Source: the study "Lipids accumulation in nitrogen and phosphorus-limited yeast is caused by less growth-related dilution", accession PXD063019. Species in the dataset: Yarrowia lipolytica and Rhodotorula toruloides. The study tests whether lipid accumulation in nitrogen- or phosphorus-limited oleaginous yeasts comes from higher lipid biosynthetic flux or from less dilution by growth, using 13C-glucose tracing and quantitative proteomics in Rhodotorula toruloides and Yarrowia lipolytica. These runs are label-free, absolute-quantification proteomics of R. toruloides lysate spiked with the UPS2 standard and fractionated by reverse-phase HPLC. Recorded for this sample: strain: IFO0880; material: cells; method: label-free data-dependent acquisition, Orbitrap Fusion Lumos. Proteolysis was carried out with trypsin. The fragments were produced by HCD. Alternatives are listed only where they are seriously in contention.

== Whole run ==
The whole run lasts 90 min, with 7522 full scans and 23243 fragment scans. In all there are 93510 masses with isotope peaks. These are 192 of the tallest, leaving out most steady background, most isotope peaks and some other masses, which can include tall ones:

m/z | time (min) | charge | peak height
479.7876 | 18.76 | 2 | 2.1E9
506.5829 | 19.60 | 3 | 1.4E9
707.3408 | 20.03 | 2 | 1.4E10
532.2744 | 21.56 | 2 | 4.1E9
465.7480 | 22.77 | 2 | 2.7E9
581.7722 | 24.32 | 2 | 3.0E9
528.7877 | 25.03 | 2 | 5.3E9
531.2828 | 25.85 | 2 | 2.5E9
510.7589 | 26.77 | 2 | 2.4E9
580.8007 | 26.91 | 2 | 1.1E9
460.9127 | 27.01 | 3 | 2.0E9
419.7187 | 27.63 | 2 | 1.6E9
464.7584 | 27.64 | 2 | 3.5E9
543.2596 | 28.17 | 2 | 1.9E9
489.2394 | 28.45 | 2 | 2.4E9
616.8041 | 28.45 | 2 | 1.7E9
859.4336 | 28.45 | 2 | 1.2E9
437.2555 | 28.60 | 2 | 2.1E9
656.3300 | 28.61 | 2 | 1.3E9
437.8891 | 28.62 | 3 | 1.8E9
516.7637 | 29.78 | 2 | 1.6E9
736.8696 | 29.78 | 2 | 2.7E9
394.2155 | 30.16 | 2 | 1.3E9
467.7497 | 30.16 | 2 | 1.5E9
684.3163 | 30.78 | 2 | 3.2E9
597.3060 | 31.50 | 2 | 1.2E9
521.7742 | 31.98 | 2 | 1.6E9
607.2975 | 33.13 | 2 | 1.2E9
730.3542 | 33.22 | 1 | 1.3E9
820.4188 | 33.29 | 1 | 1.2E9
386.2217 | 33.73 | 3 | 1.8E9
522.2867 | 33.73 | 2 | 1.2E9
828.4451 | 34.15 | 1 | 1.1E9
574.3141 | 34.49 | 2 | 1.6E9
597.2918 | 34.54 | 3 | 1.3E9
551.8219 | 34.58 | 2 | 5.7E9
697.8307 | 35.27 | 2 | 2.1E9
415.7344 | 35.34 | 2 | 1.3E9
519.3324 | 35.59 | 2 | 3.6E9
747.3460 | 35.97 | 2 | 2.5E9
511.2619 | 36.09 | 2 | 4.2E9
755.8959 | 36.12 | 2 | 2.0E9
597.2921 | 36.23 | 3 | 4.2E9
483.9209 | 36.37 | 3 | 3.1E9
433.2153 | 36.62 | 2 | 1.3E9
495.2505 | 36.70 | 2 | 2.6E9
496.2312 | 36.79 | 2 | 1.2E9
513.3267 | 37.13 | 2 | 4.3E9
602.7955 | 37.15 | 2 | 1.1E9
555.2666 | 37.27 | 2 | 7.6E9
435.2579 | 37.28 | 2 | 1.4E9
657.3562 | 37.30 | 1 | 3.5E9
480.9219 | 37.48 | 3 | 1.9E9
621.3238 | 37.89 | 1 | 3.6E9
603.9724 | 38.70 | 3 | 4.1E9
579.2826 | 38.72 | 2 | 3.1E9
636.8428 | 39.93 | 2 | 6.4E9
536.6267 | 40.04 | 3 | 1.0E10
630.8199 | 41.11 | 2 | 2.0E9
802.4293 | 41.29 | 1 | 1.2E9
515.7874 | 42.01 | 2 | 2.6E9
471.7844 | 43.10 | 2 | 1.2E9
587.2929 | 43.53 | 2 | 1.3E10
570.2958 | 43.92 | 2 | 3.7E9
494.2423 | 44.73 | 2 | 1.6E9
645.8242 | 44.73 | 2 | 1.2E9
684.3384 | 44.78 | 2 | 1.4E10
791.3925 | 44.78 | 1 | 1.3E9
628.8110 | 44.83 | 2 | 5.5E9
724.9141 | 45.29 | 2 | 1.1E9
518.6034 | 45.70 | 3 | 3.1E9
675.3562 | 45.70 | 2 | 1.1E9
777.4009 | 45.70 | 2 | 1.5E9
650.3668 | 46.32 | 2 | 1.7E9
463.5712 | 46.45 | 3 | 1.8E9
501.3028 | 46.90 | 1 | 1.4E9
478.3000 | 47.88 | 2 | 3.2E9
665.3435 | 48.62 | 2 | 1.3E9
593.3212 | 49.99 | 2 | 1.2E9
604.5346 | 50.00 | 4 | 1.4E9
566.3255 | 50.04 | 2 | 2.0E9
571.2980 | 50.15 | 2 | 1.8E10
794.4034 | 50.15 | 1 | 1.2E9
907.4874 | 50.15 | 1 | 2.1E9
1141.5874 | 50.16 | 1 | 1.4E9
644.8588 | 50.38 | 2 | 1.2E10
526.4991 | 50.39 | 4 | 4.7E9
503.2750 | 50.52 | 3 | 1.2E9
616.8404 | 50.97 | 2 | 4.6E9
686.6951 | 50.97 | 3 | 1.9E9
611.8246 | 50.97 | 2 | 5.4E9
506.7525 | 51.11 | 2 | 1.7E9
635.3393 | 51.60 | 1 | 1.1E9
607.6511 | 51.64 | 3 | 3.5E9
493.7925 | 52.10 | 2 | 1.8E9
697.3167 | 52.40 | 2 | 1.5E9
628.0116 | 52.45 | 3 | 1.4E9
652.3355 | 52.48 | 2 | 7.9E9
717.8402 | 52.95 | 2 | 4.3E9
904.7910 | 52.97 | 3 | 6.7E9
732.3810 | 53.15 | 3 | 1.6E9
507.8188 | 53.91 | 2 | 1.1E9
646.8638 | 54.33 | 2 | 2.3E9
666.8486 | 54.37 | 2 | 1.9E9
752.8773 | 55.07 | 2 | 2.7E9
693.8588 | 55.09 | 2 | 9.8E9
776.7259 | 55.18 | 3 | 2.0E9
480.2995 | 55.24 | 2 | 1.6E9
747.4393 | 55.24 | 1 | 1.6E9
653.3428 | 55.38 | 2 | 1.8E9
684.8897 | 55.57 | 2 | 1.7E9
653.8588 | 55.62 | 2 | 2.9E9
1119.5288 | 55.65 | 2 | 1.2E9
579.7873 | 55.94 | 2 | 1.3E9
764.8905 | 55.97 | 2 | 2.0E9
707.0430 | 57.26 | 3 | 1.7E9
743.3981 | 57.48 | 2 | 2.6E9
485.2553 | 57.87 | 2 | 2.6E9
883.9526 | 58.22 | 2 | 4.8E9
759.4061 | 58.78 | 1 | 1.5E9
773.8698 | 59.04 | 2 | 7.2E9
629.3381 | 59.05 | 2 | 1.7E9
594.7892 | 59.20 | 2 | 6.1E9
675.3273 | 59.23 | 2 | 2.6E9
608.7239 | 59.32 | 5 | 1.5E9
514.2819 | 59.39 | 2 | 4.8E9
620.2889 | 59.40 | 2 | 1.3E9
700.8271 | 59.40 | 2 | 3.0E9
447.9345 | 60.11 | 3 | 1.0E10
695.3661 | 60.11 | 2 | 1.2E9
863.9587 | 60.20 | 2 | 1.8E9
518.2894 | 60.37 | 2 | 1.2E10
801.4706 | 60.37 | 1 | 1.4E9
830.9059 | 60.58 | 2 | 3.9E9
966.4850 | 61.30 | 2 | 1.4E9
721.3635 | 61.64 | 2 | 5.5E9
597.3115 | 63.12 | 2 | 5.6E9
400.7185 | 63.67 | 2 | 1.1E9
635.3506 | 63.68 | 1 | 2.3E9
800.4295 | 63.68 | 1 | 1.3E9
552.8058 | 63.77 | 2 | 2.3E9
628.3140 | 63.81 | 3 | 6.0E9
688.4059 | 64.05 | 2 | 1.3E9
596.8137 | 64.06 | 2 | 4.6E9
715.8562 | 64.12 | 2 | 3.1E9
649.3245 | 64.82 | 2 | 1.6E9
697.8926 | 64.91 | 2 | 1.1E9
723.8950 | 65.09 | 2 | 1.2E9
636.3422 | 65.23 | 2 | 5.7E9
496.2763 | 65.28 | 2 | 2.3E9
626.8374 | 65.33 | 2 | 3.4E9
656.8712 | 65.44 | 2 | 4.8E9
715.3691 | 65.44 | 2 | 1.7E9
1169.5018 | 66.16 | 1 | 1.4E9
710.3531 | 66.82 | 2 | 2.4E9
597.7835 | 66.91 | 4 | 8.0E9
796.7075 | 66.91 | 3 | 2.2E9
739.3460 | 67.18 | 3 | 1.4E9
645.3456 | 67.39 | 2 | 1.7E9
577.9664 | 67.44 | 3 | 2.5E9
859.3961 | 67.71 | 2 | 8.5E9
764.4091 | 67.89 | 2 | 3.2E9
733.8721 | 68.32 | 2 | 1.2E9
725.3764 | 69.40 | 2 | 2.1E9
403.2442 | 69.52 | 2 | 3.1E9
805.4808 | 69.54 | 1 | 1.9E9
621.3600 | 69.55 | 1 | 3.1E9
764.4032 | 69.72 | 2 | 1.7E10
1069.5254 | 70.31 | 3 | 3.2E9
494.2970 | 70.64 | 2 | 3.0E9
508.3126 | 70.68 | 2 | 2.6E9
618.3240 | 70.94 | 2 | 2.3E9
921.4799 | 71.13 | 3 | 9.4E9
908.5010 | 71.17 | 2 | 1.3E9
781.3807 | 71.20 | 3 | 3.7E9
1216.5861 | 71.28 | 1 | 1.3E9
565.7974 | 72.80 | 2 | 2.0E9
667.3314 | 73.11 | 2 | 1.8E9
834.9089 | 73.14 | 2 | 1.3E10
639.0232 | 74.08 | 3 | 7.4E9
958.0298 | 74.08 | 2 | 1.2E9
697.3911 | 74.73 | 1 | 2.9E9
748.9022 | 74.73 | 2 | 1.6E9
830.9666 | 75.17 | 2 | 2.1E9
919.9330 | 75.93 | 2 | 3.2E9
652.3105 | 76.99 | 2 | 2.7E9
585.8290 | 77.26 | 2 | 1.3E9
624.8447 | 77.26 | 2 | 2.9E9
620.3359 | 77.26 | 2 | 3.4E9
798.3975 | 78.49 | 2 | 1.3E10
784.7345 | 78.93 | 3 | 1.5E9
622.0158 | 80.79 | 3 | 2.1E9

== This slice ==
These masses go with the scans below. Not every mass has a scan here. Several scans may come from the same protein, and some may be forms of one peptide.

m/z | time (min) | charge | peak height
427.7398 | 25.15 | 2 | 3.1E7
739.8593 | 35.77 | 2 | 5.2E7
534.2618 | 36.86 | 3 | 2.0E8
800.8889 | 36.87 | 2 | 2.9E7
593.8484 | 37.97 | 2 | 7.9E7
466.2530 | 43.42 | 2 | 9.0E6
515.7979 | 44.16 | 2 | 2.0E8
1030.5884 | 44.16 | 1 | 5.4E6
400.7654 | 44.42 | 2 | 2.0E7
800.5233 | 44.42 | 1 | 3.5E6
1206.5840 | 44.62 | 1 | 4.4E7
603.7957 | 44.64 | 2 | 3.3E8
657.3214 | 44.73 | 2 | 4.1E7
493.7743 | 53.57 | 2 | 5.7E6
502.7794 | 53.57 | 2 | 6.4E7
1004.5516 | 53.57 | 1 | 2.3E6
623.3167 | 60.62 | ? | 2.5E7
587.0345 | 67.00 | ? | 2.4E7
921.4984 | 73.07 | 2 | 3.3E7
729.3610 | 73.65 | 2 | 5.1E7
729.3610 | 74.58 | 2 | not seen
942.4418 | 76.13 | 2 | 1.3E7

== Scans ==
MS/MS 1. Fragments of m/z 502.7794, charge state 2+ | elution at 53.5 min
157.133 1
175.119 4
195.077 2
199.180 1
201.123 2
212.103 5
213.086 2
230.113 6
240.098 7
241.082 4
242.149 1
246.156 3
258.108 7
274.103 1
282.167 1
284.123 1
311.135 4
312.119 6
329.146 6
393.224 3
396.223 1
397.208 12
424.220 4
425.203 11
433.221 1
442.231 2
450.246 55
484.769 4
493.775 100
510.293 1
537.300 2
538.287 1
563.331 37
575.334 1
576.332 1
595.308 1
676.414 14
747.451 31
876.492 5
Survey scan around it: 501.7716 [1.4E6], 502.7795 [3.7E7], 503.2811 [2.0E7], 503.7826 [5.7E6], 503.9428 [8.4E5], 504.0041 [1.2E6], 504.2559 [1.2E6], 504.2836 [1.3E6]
Peak labels:
y1+	175.12
a2+	230.11
b2-H2O+	240.10
b2-NH3+	241.08
y2+	246.16
b2+	258.11
y5++	282.17
b3-H2O+	311.14
b3-NH3+	312.12
b3+	329.15
y3+	393.22
b4-H2O+	424.22
b4-NH3+	425.20
y4-NH3+	433.22
b4+	442.23
y4+	450.25
p-H2O++	493.78
b5-H2O+	537.30
b5-NH3+	538.29
y5+	563.33
b6-NH3+	595.31
y6+	676.41
y7+	747.45
y8+	876.49
Assignment: QEALIGFAR
Assignment confidence: very strong
From: Ribosome assembly protein 1 (AAT19DRAFT_8556, A0A2T0AHK1)

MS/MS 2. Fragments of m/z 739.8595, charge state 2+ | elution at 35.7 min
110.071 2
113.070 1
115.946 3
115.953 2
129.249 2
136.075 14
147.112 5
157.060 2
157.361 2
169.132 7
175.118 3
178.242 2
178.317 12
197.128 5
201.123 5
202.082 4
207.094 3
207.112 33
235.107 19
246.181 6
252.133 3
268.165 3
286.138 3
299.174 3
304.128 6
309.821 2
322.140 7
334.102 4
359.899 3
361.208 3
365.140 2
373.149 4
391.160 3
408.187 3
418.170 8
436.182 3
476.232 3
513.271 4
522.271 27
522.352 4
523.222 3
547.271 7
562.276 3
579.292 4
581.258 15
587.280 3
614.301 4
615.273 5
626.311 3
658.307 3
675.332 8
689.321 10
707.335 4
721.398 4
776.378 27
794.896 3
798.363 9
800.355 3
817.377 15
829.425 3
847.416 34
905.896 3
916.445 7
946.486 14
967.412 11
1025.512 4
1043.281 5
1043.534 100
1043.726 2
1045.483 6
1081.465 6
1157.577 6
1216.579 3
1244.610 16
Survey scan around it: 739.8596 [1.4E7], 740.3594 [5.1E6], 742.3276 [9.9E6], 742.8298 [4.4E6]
Peak labels:
imm(Y)	136.08
y1+	147.11
internal PV-CO	169.13
internal PV	197.13
internal SN	202.08
a2+	207.11
b2+	235.11
y2+	246.18
internal PVA	268.17
b3-H2O+	304.13
b3+	322.14
y3+	361.21
a4+	408.19
b4-H2O+	418.17
b4+	436.18
y4+	476.23
y10-H2O++	513.27
y10++	522.27
y5+	547.27
y11++	579.29
b6-NH3+	615.27
y6-NH3+	658.31
y6+	675.33
y7+	776.38
y8+	847.42
y9+	946.49
y10+	1043.53
y11+	1157.58
y12+	1244.61
Assignment: AYSNPVATQADDVK
Assignment confidence: very strong
From: INO80 complex subunit F domain-containing protein (Rt10032_c02g0902, A0A511KA66)

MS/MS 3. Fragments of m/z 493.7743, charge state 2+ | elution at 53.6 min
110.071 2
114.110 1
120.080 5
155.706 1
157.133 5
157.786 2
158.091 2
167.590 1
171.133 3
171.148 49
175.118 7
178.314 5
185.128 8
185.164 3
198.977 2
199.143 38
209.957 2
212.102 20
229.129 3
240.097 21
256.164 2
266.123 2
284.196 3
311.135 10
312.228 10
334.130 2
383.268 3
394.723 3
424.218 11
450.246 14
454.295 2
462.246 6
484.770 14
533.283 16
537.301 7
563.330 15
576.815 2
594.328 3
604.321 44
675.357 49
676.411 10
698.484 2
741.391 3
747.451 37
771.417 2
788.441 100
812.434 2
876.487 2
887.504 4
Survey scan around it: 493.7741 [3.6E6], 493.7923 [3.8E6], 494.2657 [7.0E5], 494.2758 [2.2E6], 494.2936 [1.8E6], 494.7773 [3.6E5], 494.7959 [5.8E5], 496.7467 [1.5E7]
Against scan 1, the neutral mass is about 18.01 Da lighter. Shared peaks include that scan's y1+, y4+, y5+, y6+ and y7+. Shifted by that mass: that scan's b2+ to 240.10, b3+ to 311.14, b4+ to 424.22.
Peak labels:
imm(F)	120.08
y1-NH3+	158.09
y1+	175.12
a2+	212.10
y2-NH3+	229.13
b2+	240.10
internal LIG	284.20
b3+	311.14
b4+	424.22
y4+	450.25
p-H2O++	484.77
b5+	537.30
y5+	563.33
b6+	594.33
y6+	676.41
b7+	741.39
y7+	747.45
b8+	812.43
Assignment: QE[Dehydrated]ALIGFAR
Assignment confidence: moderate
From: Ribosome assembly protein 1 (AAT19DRAFT_8556, A0A2T0AHK1), if the peptide is right

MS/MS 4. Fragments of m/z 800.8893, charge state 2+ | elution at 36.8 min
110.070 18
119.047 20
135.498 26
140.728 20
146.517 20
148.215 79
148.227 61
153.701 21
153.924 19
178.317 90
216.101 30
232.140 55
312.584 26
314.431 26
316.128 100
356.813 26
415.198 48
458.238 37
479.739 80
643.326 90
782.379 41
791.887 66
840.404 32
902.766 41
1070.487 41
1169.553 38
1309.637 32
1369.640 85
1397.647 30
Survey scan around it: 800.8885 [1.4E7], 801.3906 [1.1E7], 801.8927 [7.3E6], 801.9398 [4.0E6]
Peak labels:
y2+	232.14
b2+	316.13
b3+	415.20
y4+	458.24
y9++	479.74
y12++	643.33
y7-H2O+	782.38
p-H2O++	791.89
b8-H2O+	840.40
y10-NH3+	1070.49
y11-NH3+	1169.55
b12+	1369.64
y13-NH3+	1397.65
Assignment: WEVVETGGERPEGR
Assignment confidence: strong
From: BY PROTMAP: gi|342321151|gb|EGU13086.1| Kelch repeat protein [Rhodotorula glutinis ATCC 204091] (FGENESH: predicted gene_12.264, A0A0K3CMN8)

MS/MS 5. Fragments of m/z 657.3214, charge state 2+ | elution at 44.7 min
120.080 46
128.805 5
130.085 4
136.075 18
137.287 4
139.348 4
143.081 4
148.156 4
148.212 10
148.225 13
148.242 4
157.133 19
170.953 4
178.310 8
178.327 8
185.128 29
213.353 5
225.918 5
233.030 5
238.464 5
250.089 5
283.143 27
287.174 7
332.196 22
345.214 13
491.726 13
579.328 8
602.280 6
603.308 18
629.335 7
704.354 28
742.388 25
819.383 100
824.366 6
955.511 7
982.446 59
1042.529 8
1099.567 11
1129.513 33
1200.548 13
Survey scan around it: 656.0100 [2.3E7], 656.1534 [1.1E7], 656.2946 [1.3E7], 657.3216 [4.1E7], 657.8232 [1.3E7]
Peak labels:
imm(F)	120.08
y1-NH3+	130.09
imm(Y)	136.08
a2+	157.13
b2+	185.13
b3+	332.20
y3+	345.21
y9++	491.73
y6+	603.31
y7+	704.35
y8+	819.38
y9+	982.45
y10+	1129.51
y11+	1200.55
Assignment: LAFYDTGSNPTK
Assignment confidence: very strong
From: Nucleolar protein 56 (RHTO0S_05e08856g, A0A061ATF1)

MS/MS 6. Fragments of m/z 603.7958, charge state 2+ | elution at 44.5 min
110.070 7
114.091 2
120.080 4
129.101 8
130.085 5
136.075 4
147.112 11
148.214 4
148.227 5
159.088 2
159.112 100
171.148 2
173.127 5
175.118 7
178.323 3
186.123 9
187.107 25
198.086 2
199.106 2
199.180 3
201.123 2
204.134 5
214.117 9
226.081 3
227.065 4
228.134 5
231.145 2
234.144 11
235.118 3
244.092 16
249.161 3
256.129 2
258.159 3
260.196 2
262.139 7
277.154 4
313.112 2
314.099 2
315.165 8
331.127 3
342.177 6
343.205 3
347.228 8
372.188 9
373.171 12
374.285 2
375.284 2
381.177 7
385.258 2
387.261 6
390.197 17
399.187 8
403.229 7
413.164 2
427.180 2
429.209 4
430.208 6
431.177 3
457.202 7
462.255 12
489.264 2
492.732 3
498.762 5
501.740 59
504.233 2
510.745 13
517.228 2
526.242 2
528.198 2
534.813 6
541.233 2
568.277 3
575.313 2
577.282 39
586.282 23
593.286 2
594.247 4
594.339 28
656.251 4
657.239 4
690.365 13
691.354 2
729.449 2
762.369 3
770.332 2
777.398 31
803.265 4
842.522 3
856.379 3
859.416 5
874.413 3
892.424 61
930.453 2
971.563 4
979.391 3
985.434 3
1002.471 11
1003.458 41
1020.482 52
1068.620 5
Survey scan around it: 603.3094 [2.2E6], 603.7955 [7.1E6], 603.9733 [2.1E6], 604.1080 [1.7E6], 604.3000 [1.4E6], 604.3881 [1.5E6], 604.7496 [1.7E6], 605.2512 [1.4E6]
Peak labels:
y1-H2O+	129.10
y1-NH3+	130.09
y1+	147.11
a2+	159.11
internal SI-CO	173.13
b2+	187.11
internal SI	201.12
internal VQ	228.13
y2+	234.14
internal QD	244.09
internal QDS-H2O	313.11
b3+	315.17
internal QDS	331.13
y3+	347.23
b4-NH3+	413.16
internal DSID	431.18
y4+	462.26
y9-H2O++	501.74
y9++	510.75
b5+	517.23
y5+	577.28
y6+	690.37
y7+	777.40
y8-H2O+	874.41
y8+	892.42
y9-H2O+	1002.47
y9-NH3+	1003.46
y9+	1020.48
Assignment: SVQDSIDDLSK
Assignment confidence: very strong
From: Nucleolar protein 56 (RHTO0S_05e08856g, A0A061ATF1)

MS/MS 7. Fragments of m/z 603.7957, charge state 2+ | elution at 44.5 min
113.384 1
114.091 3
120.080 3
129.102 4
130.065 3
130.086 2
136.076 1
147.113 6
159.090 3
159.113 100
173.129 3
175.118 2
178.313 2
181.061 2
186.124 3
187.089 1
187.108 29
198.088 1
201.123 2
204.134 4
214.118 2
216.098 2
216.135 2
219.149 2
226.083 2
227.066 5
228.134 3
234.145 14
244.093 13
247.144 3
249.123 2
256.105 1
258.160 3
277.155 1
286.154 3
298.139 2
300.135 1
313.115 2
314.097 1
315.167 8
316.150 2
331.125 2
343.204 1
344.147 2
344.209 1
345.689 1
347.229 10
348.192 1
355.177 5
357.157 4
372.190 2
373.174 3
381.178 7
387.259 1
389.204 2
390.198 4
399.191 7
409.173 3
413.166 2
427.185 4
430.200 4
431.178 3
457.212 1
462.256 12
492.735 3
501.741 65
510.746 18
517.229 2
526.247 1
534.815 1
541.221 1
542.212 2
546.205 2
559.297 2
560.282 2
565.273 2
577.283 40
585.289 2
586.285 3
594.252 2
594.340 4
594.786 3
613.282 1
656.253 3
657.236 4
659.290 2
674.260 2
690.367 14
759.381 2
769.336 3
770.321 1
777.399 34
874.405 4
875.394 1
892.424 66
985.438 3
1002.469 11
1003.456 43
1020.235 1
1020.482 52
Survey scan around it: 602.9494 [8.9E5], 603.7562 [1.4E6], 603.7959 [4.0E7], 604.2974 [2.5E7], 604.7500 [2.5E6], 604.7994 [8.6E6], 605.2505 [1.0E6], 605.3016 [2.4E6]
The same precursor as scan 6 and at about the same time. Recurring here: that scan's y3+, y4+, y5+, y6+, y7+, y8+, y9+ and y9++.
Peak labels:
y1-H2O+	129.10
y1-NH3+	130.09
y1+	147.11
a2+	159.11
internal SI-CO	173.13
b2+	187.11
internal SI	201.12
internal QD-CO	216.10
y2-H2O+	216.14
internal VQ	228.13
y2+	234.15
internal QD	244.09
b3-NH3+	298.14
internal QDS-H2O	313.12
b3+	315.17
internal DSI	316.15
internal QDS	331.13
internal IDD	344.15
y6++	345.69
y3+	347.23
y7++	389.20
b4-NH3+	413.17
internal DSID	431.18
y4+	462.26
y9-H2O++	501.74
y9++	510.75
b5+	517.23
y10++	560.28
y5+	577.28
p-H2O++	594.79
b6-NH3+	613.28
y6+	690.37
y7+	777.40
y8-NH3+	875.39
y8+	892.42
y9-H2O+	1002.47
y9-NH3+	1003.46
y9+	1020.48
Assignment: SVQDSIDDLSK
Assignment confidence: very strong
From: Nucleolar protein 56 (RHTO0S_05e08856g, A0A061ATF1)

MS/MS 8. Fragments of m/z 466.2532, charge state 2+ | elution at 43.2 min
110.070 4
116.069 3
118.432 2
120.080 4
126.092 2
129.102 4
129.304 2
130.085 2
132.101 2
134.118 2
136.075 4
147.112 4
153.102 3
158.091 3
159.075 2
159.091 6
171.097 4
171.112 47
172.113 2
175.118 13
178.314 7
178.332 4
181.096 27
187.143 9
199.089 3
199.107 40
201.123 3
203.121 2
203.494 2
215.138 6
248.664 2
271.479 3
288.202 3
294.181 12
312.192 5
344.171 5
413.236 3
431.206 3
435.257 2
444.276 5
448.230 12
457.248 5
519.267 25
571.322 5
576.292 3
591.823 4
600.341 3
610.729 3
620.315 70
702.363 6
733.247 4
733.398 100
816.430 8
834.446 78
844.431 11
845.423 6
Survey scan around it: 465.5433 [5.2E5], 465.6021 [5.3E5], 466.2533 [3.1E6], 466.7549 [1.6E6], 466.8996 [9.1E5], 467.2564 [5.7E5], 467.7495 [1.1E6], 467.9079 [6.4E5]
Peak labels:
y1-NH3+	158.09
internal AS	159.08
imm(W)	159.09
a2+	171.11
a2+ iso1	172.11
y1+	175.12
b2-H2O+	181.10
internal TL-CO	187.14
b2+	199.11
internal TL	215.14
b3-H2O+	294.18
b3+	312.19
y2-NH3+	344.17
b4+	413.24
y3-NH3+	431.21
y3+	448.23
p-H2O++	457.25
y4+	519.27
y5+	620.32
y6+	733.40
y7-H2O+	816.43
y7+	834.45
Assignment: PTLTASWR
Assignment confidence: very strong
From: BY PROTMAP: gi|342321151|gb|EGU13086.1| Kelch repeat protein [Rhodotorula glutinis ATCC 204091] (FGENESH: predicted gene_12.264, A0A0K3CMN8)

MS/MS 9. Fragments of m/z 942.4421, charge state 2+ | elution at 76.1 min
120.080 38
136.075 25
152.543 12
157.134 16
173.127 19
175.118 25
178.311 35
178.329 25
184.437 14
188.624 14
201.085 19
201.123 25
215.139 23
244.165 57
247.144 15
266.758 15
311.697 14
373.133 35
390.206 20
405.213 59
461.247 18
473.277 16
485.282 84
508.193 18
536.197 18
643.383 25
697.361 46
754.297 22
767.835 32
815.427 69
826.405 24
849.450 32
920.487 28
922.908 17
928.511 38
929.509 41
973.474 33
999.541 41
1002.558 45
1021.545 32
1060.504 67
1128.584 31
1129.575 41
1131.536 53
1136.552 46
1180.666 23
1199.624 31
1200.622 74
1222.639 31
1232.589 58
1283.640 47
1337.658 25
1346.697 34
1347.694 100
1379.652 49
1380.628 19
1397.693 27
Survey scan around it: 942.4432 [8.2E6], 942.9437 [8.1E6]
Peak labels:
imm(F)	120.08
y1+	175.12
a2+	215.14
y3+	390.21
y4+	461.25
y7+	849.45
y8+	920.49
y9+	1021.55
y10+	1136.55
y11+	1283.64
y12-H2O+	1379.65
y12-NH3+	1380.63
y12+	1397.69
Assignment: ELDENFDTAFQLATNR
Assignment confidence: very strong
From: Ribosome assembly protein 1 (AAT19DRAFT_8556, A0A2T0AHK1)

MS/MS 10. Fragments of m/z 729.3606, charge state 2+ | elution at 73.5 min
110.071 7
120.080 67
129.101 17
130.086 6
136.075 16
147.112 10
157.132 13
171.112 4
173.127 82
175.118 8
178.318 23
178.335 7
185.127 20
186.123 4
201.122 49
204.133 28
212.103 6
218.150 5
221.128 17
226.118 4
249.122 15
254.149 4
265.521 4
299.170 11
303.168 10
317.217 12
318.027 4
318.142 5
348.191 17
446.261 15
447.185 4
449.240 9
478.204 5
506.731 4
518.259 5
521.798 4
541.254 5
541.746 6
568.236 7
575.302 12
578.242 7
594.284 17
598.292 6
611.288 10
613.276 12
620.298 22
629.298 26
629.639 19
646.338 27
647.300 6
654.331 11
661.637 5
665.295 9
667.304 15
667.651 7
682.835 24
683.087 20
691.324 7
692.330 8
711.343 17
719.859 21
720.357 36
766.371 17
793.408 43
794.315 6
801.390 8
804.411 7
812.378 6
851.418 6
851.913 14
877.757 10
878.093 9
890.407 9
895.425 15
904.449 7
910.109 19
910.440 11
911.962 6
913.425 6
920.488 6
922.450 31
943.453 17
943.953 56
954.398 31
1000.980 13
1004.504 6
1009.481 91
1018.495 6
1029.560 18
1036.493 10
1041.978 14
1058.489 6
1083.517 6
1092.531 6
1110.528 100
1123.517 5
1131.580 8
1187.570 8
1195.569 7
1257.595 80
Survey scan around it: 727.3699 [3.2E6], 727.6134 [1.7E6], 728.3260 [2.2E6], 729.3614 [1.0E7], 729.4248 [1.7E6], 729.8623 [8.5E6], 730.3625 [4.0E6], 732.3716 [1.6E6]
Peak labels:
imm(F)	120.08
y1-H2O+	129.10
y1-NH3+	130.09
y1+	147.11
internal IG	171.11
a2+	173.13
y2-H2O+	186.12
b2+	201.12
y2+	204.13
internal FT-CO	221.13
internal FT	249.12
y3+	317.22
b3+	348.19
y4+	446.26
b4+	449.24
b5-H2O+	518.26
y5+	575.30
y11-H2O++	620.30
y11++	629.30
y6+	646.34
b6-H2O+	647.30
p-H2O++	720.36
y7+	793.41
b7+	812.38
y8+	922.45
y9+	1009.48
y10+	1110.53
y11+	1257.60
Assignment: SLFTSEFAEEIGK
Assignment confidence: very strong
From: Nucleolar protein 56 (RHTO0S_05e08856g, A0A061ATF1)

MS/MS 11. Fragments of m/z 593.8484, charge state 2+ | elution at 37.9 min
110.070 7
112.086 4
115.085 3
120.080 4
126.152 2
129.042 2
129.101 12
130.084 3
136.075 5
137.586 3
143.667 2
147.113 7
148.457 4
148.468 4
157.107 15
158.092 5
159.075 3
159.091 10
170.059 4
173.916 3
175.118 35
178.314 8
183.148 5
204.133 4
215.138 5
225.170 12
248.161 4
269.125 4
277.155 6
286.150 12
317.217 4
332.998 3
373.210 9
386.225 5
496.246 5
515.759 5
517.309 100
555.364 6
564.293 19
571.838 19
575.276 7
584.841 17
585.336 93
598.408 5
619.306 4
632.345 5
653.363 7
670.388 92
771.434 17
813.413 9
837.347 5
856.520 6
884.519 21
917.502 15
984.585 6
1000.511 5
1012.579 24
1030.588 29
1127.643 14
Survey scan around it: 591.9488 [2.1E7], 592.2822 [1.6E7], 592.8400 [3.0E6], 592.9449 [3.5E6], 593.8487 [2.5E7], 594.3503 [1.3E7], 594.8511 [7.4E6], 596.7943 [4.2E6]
Peak labels:
imm(R-NH3)	112.09
y1-H2O+	157.11
y1-NH3+	158.09
y1+	175.12
internal TL	215.14
y2-NH3+	286.15
y6++	373.21
b7++	386.23
y4+	517.31
b5+	555.36
p-H2O++	584.84
p-NH3++	585.34
y5+	632.35
b6-NH3+	653.36
b6+	670.39
b7+	771.43
a8+	856.52
b8+	884.52
y8+	917.50
a9+	984.59
b9+	1012.58
y9+	1030.59
Assignment: RIATLDTLQR
Assignment confidence: very strong
From: BY PROTMAP: gi|342321151|gb|EGU13086.1| Kelch repeat protein [Rhodotorula glutinis ATCC 204091] (FGENESH: predicted gene_12.264, A0A0K3CMN8)

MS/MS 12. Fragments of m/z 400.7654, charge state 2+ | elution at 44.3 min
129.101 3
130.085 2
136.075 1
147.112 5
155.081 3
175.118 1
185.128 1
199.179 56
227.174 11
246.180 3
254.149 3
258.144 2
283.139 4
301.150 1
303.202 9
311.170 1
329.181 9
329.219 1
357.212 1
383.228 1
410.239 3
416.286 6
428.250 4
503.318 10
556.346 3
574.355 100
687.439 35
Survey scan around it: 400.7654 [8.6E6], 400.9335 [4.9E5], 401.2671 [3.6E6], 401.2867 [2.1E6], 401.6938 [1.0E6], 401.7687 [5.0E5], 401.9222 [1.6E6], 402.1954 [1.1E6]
Peak labels:
y1-H2O+	129.10
y1-NH3+	130.09
y1+	147.11
internal IA	185.13
a2+	199.18
b2+	227.17
y2+	246.18
internal SLG	258.14
y3+	303.20
internal ASLG	329.18
internal SLGV	357.21
y4+	416.29
y5+	503.32
y6-H2O+	556.35
y6+	574.36
y7+	687.44
Assignment: IIASLGVK
Assignment confidence: very strong
From: Ribosome assembly protein 1 (AAT19DRAFT_8556, A0A2T0AHK1)

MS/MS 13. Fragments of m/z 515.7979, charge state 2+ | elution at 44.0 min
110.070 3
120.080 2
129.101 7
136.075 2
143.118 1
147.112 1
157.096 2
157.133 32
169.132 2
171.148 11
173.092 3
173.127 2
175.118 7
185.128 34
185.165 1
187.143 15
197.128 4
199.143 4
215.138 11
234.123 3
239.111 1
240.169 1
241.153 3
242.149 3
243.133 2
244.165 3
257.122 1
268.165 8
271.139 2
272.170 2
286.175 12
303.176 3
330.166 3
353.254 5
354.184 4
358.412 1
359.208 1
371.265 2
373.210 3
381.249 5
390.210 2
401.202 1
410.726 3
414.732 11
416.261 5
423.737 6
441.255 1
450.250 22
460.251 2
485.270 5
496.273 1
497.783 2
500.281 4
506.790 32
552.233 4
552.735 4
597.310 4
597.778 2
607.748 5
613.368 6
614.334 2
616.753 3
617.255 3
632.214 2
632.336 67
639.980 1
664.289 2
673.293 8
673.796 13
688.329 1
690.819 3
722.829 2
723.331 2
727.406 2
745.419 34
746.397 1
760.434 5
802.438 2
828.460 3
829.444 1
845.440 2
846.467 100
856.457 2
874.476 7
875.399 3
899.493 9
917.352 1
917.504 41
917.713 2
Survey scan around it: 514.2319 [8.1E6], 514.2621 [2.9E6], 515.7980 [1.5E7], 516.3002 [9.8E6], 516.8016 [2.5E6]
Relative to scan 11, this peptide measures about 156.10 Da lighter. Shared peaks include scan 11's y1+, y5+, y6++ and y8+.
Peak labels:
a2+	157.13
internal AT	173.09
y1+	175.12
b2+	185.13
internal TL-CO	187.14
internal TL-H2O	197.13
internal TL	215.14
internal LQ	242.15
b3-H2O+	268.17
b3+	286.18
y2+	303.18
internal TLD	330.17
y6++	373.21
b4-H2O+	381.25
internal ATLD	401.20
y7-H2O++	414.73
y3+	416.26
y7++	423.74
y8-H2O++	450.25
b5-H2O+	496.27
y4-NH3+	500.28
p-H2O++	506.79
y5+	632.34
y6-H2O+	727.41
y6+	745.42
y7-H2O+	828.46
y7-NH3+	829.44
y7+	846.47
y8-H2O+	899.49
y8+	917.50
Assignment: IATLDTLQR
Assignment confidence: very strong
From: BY PROTMAP: gi|342321151|gb|EGU13086.1| Kelch repeat protein [Rhodotorula glutinis ATCC 204091] (FGENESH: predicted gene_12.264, A0A0K3CMN8)

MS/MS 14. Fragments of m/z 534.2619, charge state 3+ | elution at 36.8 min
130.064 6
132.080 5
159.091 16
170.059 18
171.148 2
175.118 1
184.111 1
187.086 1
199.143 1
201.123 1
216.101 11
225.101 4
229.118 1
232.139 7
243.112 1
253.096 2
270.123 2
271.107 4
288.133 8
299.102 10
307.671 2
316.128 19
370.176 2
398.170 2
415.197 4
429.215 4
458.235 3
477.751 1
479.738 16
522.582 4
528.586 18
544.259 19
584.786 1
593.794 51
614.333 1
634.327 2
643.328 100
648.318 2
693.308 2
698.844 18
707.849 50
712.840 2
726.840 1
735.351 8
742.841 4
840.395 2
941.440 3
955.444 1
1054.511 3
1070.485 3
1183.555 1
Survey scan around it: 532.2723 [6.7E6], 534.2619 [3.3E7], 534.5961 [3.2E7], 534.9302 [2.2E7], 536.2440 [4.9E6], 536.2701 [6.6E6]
The same neutral mass as scan 4, in a different charge state and at about the same time. Shared peaks include scan 4's b2+, b3+, y2+, y4+, y9++ and y12++.
Peak labels:
imm(W)	159.09
internal VV-CO	171.15
y1+	175.12
internal VV	199.14
internal EV-CO	201.12
internal EV	229.12
y2+	232.14
a2+	288.13
y5++	307.67
b2+	316.13
b3+	415.20
y8++	429.22
y4+	458.24
y9++	479.74
p-NH3+++	528.59
y10++	544.26
y11-H2O++	584.79
y11++	593.79
y5+	614.33
y12-H2O++	634.33
y12++	643.33
y13-H2O++	698.84
y13++	707.85
b8-H2O+	840.40
y9-NH3+	941.44
y10-NH3+	1070.49
Assignment: WEVVETGGERPEGR
Assignment confidence: very strong
From: BY PROTMAP: gi|342321151|gb|EGU13086.1| Kelch repeat protein [Rhodotorula glutinis ATCC 204091] (FGENESH: predicted gene_12.264, A0A0K3CMN8)

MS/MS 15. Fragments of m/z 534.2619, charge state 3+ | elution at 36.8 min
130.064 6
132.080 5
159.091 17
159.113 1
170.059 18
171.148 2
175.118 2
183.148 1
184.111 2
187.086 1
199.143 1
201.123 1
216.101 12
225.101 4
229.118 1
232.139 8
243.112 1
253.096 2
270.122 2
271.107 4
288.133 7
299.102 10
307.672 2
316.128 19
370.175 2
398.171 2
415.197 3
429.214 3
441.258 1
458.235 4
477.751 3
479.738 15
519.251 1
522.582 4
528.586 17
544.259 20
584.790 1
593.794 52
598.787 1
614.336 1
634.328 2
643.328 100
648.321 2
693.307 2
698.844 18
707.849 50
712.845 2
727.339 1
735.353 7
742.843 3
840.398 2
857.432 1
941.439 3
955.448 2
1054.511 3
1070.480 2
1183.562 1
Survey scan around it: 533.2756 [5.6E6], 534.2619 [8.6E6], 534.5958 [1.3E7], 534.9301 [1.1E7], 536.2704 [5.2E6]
The same precursor as scan 14 and at about the same time. Recurring here: that scan's y5+, y5++, y8++, y9++, y10++, y11++, y12++ and y13++.
Peak labels:
imm(W)	159.09
internal VV-CO	171.15
y1+	175.12
internal VV	199.14
internal EV-CO	201.12
internal EV	229.12
y2+	232.14
a2+	288.13
y5++	307.67
b2+	316.13
b3+	415.20
y8++	429.21
y4+	458.24
y9++	479.74
p-NH3+++	528.59
y10++	544.26
y11-H2O++	584.79
y11++	593.79
y5+	614.34
y12-H2O++	634.33
y12++	643.33
y13-H2O++	698.84
y13++	707.85
y9-NH3+	941.44
y10-NH3+	1070.48
Assignment: WEVVETGGERPEGR
Assignment confidence: very strong
From: BY PROTMAP: gi|342321151|gb|EGU13086.1| Kelch repeat protein [Rhodotorula glutinis ATCC 204091] (FGENESH: predicted gene_12.264, A0A0K3CMN8)

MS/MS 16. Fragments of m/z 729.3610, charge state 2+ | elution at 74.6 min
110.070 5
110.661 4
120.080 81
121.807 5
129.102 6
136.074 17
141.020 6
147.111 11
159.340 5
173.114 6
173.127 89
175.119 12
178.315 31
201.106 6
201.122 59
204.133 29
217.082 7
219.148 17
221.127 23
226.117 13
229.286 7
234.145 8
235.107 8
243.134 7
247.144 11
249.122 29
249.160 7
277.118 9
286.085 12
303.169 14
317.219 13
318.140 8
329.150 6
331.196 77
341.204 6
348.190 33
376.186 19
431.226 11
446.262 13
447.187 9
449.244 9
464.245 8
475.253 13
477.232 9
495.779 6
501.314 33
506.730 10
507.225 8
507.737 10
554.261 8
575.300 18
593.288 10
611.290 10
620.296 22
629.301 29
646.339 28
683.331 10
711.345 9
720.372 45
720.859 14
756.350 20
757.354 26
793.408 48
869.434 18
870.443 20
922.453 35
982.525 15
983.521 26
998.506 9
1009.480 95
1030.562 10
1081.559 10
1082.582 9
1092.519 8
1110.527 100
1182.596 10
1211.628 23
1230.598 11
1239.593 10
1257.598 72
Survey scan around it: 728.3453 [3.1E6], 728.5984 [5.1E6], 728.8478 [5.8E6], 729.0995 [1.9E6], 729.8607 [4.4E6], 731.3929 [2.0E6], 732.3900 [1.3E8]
Same precursor as scan 10. The peaks in common include that scan's y5+, y6+, y7+, y8+, y9+, y10+, y11+ and y11++.
Peak labels:
imm(F)	120.08
y1-H2O+	129.10
y1+	147.11
a2+	173.13
b2+	201.12
y2+	204.13
internal SE	217.08
internal FT-CO	221.13
internal EI	243.13
internal FT	249.12
internal EF	277.12
y3+	317.22
b3+	348.19
b4-H2O+	431.23
y4+	446.26
b4+	449.24
y5+	575.30
y11-H2O++	620.30
y11++	629.30
y6+	646.34
y7+	793.41
y8+	922.45
y9+	1009.48
y10-H2O+	1092.52
y10+	1110.53
y11-H2O+	1239.59
y11+	1257.60
Assignment: SLFTSEFAEEIGK
Assignment confidence: very strong
From: Nucleolar protein 56 (RHTO0S_05e08856g, A0A061ATF1)

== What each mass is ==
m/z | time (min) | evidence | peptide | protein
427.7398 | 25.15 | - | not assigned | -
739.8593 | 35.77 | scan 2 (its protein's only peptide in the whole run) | AYSNPVATQADDVK | INO80 complex subunit F domain-containing protein (A0A511KA66) (rests on one peptide)
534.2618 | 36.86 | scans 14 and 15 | WEVVETGGERPEGR | BY PROTMAP: gi|342321151|gb|EGU13086.1| Kelch repeat protein [Rhodotorula glutinis ATCC 204091] (A0A0K3CMN8)
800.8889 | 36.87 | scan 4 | WEVVETGGERPEGR | BY PROTMAP: gi|342321151|gb|EGU13086.1| Kelch repeat protein [Rhodotorula glutinis ATCC 204091] (A0A0K3CMN8)
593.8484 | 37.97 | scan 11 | RIATLDTLQR | BY PROTMAP: gi|342321151|gb|EGU13086.1| Kelch repeat protein [Rhodotorula glutinis ATCC 204091] (A0A0K3CMN8)
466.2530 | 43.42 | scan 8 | PTLTASWR | BY PROTMAP: gi|342321151|gb|EGU13086.1| Kelch repeat protein [Rhodotorula glutinis ATCC 204091] (A0A0K3CMN8)
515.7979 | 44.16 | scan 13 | IATLDTLQR | BY PROTMAP: gi|342321151|gb|EGU13086.1| Kelch repeat protein [Rhodotorula glutinis ATCC 204091] (A0A0K3CMN8)
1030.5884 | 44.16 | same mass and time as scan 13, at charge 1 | IATLDTLQR | BY PROTMAP: gi|342321151|gb|EGU13086.1| Kelch repeat protein [Rhodotorula glutinis ATCC 204091] (A0A0K3CMN8)
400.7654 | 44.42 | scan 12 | IIASLGVK | Ribosome assembly protein 1 (A0A2T0AHK1)
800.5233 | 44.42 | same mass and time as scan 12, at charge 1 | IIASLGVK | Ribosome assembly protein 1 (A0A2T0AHK1)
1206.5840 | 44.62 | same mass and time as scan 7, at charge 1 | SVQDSIDDLSK | Nucleolar protein 56 (A0A061ATF1)
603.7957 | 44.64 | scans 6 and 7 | SVQDSIDDLSK | Nucleolar protein 56 (A0A061ATF1)
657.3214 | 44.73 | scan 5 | LAFYDTGSNPTK | Nucleolar protein 56 (A0A061ATF1)
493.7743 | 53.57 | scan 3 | QE[Dehydrated]ALIGFAR (uncertain) | Ribosome assembly protein 1 (A0A2T0AHK1), if the peptide is right
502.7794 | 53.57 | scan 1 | QEALIGFAR | Ribosome assembly protein 1 (A0A2T0AHK1)
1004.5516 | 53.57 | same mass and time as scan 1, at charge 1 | QEALIGFAR | Ribosome assembly protein 1 (A0A2T0AHK1)
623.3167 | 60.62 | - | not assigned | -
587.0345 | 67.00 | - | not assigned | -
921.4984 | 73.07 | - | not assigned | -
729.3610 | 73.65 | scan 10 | SLFTSEFAEEIGK | Nucleolar protein 56 (A0A061ATF1)
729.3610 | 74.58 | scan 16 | SLFTSEFAEEIGK | Nucleolar protein 56 (A0A061ATF1)
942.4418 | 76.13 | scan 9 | ELDENFDTAFQLATNR | Ribosome assembly protein 1 (A0A2T0AHK1)

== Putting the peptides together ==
- Scans 1, 9 and 12: 3 peptides of Ribosome assembly protein 1 (AAT19DRAFT_8556, A0A2T0AHK1). These scans cover residues 337-344, 509-517 and 920-935 of its 1134 residues. Scan 3 may belong here too.
- Scans 4, 8, 11, 13, 14 and 15: 4 peptides of BY PROTMAP: gi|342321151|gb|EGU13086.1| Kelch repeat protein [Rhodotorula glutinis ATCC 204091] (FGENESH: predicted gene_12.264, A0A0K3CMN8). These scans cover residues 2-19 and 130-143 of its 392 residues.
- Scans 5, 6, 7, 10 and 16: 3 peptides of Nucleolar protein 56 (RHTO0S_05e08856g, A0A061ATF1). These scans cover residues 14-26, 30-40 and 404-415 of its 510 residues.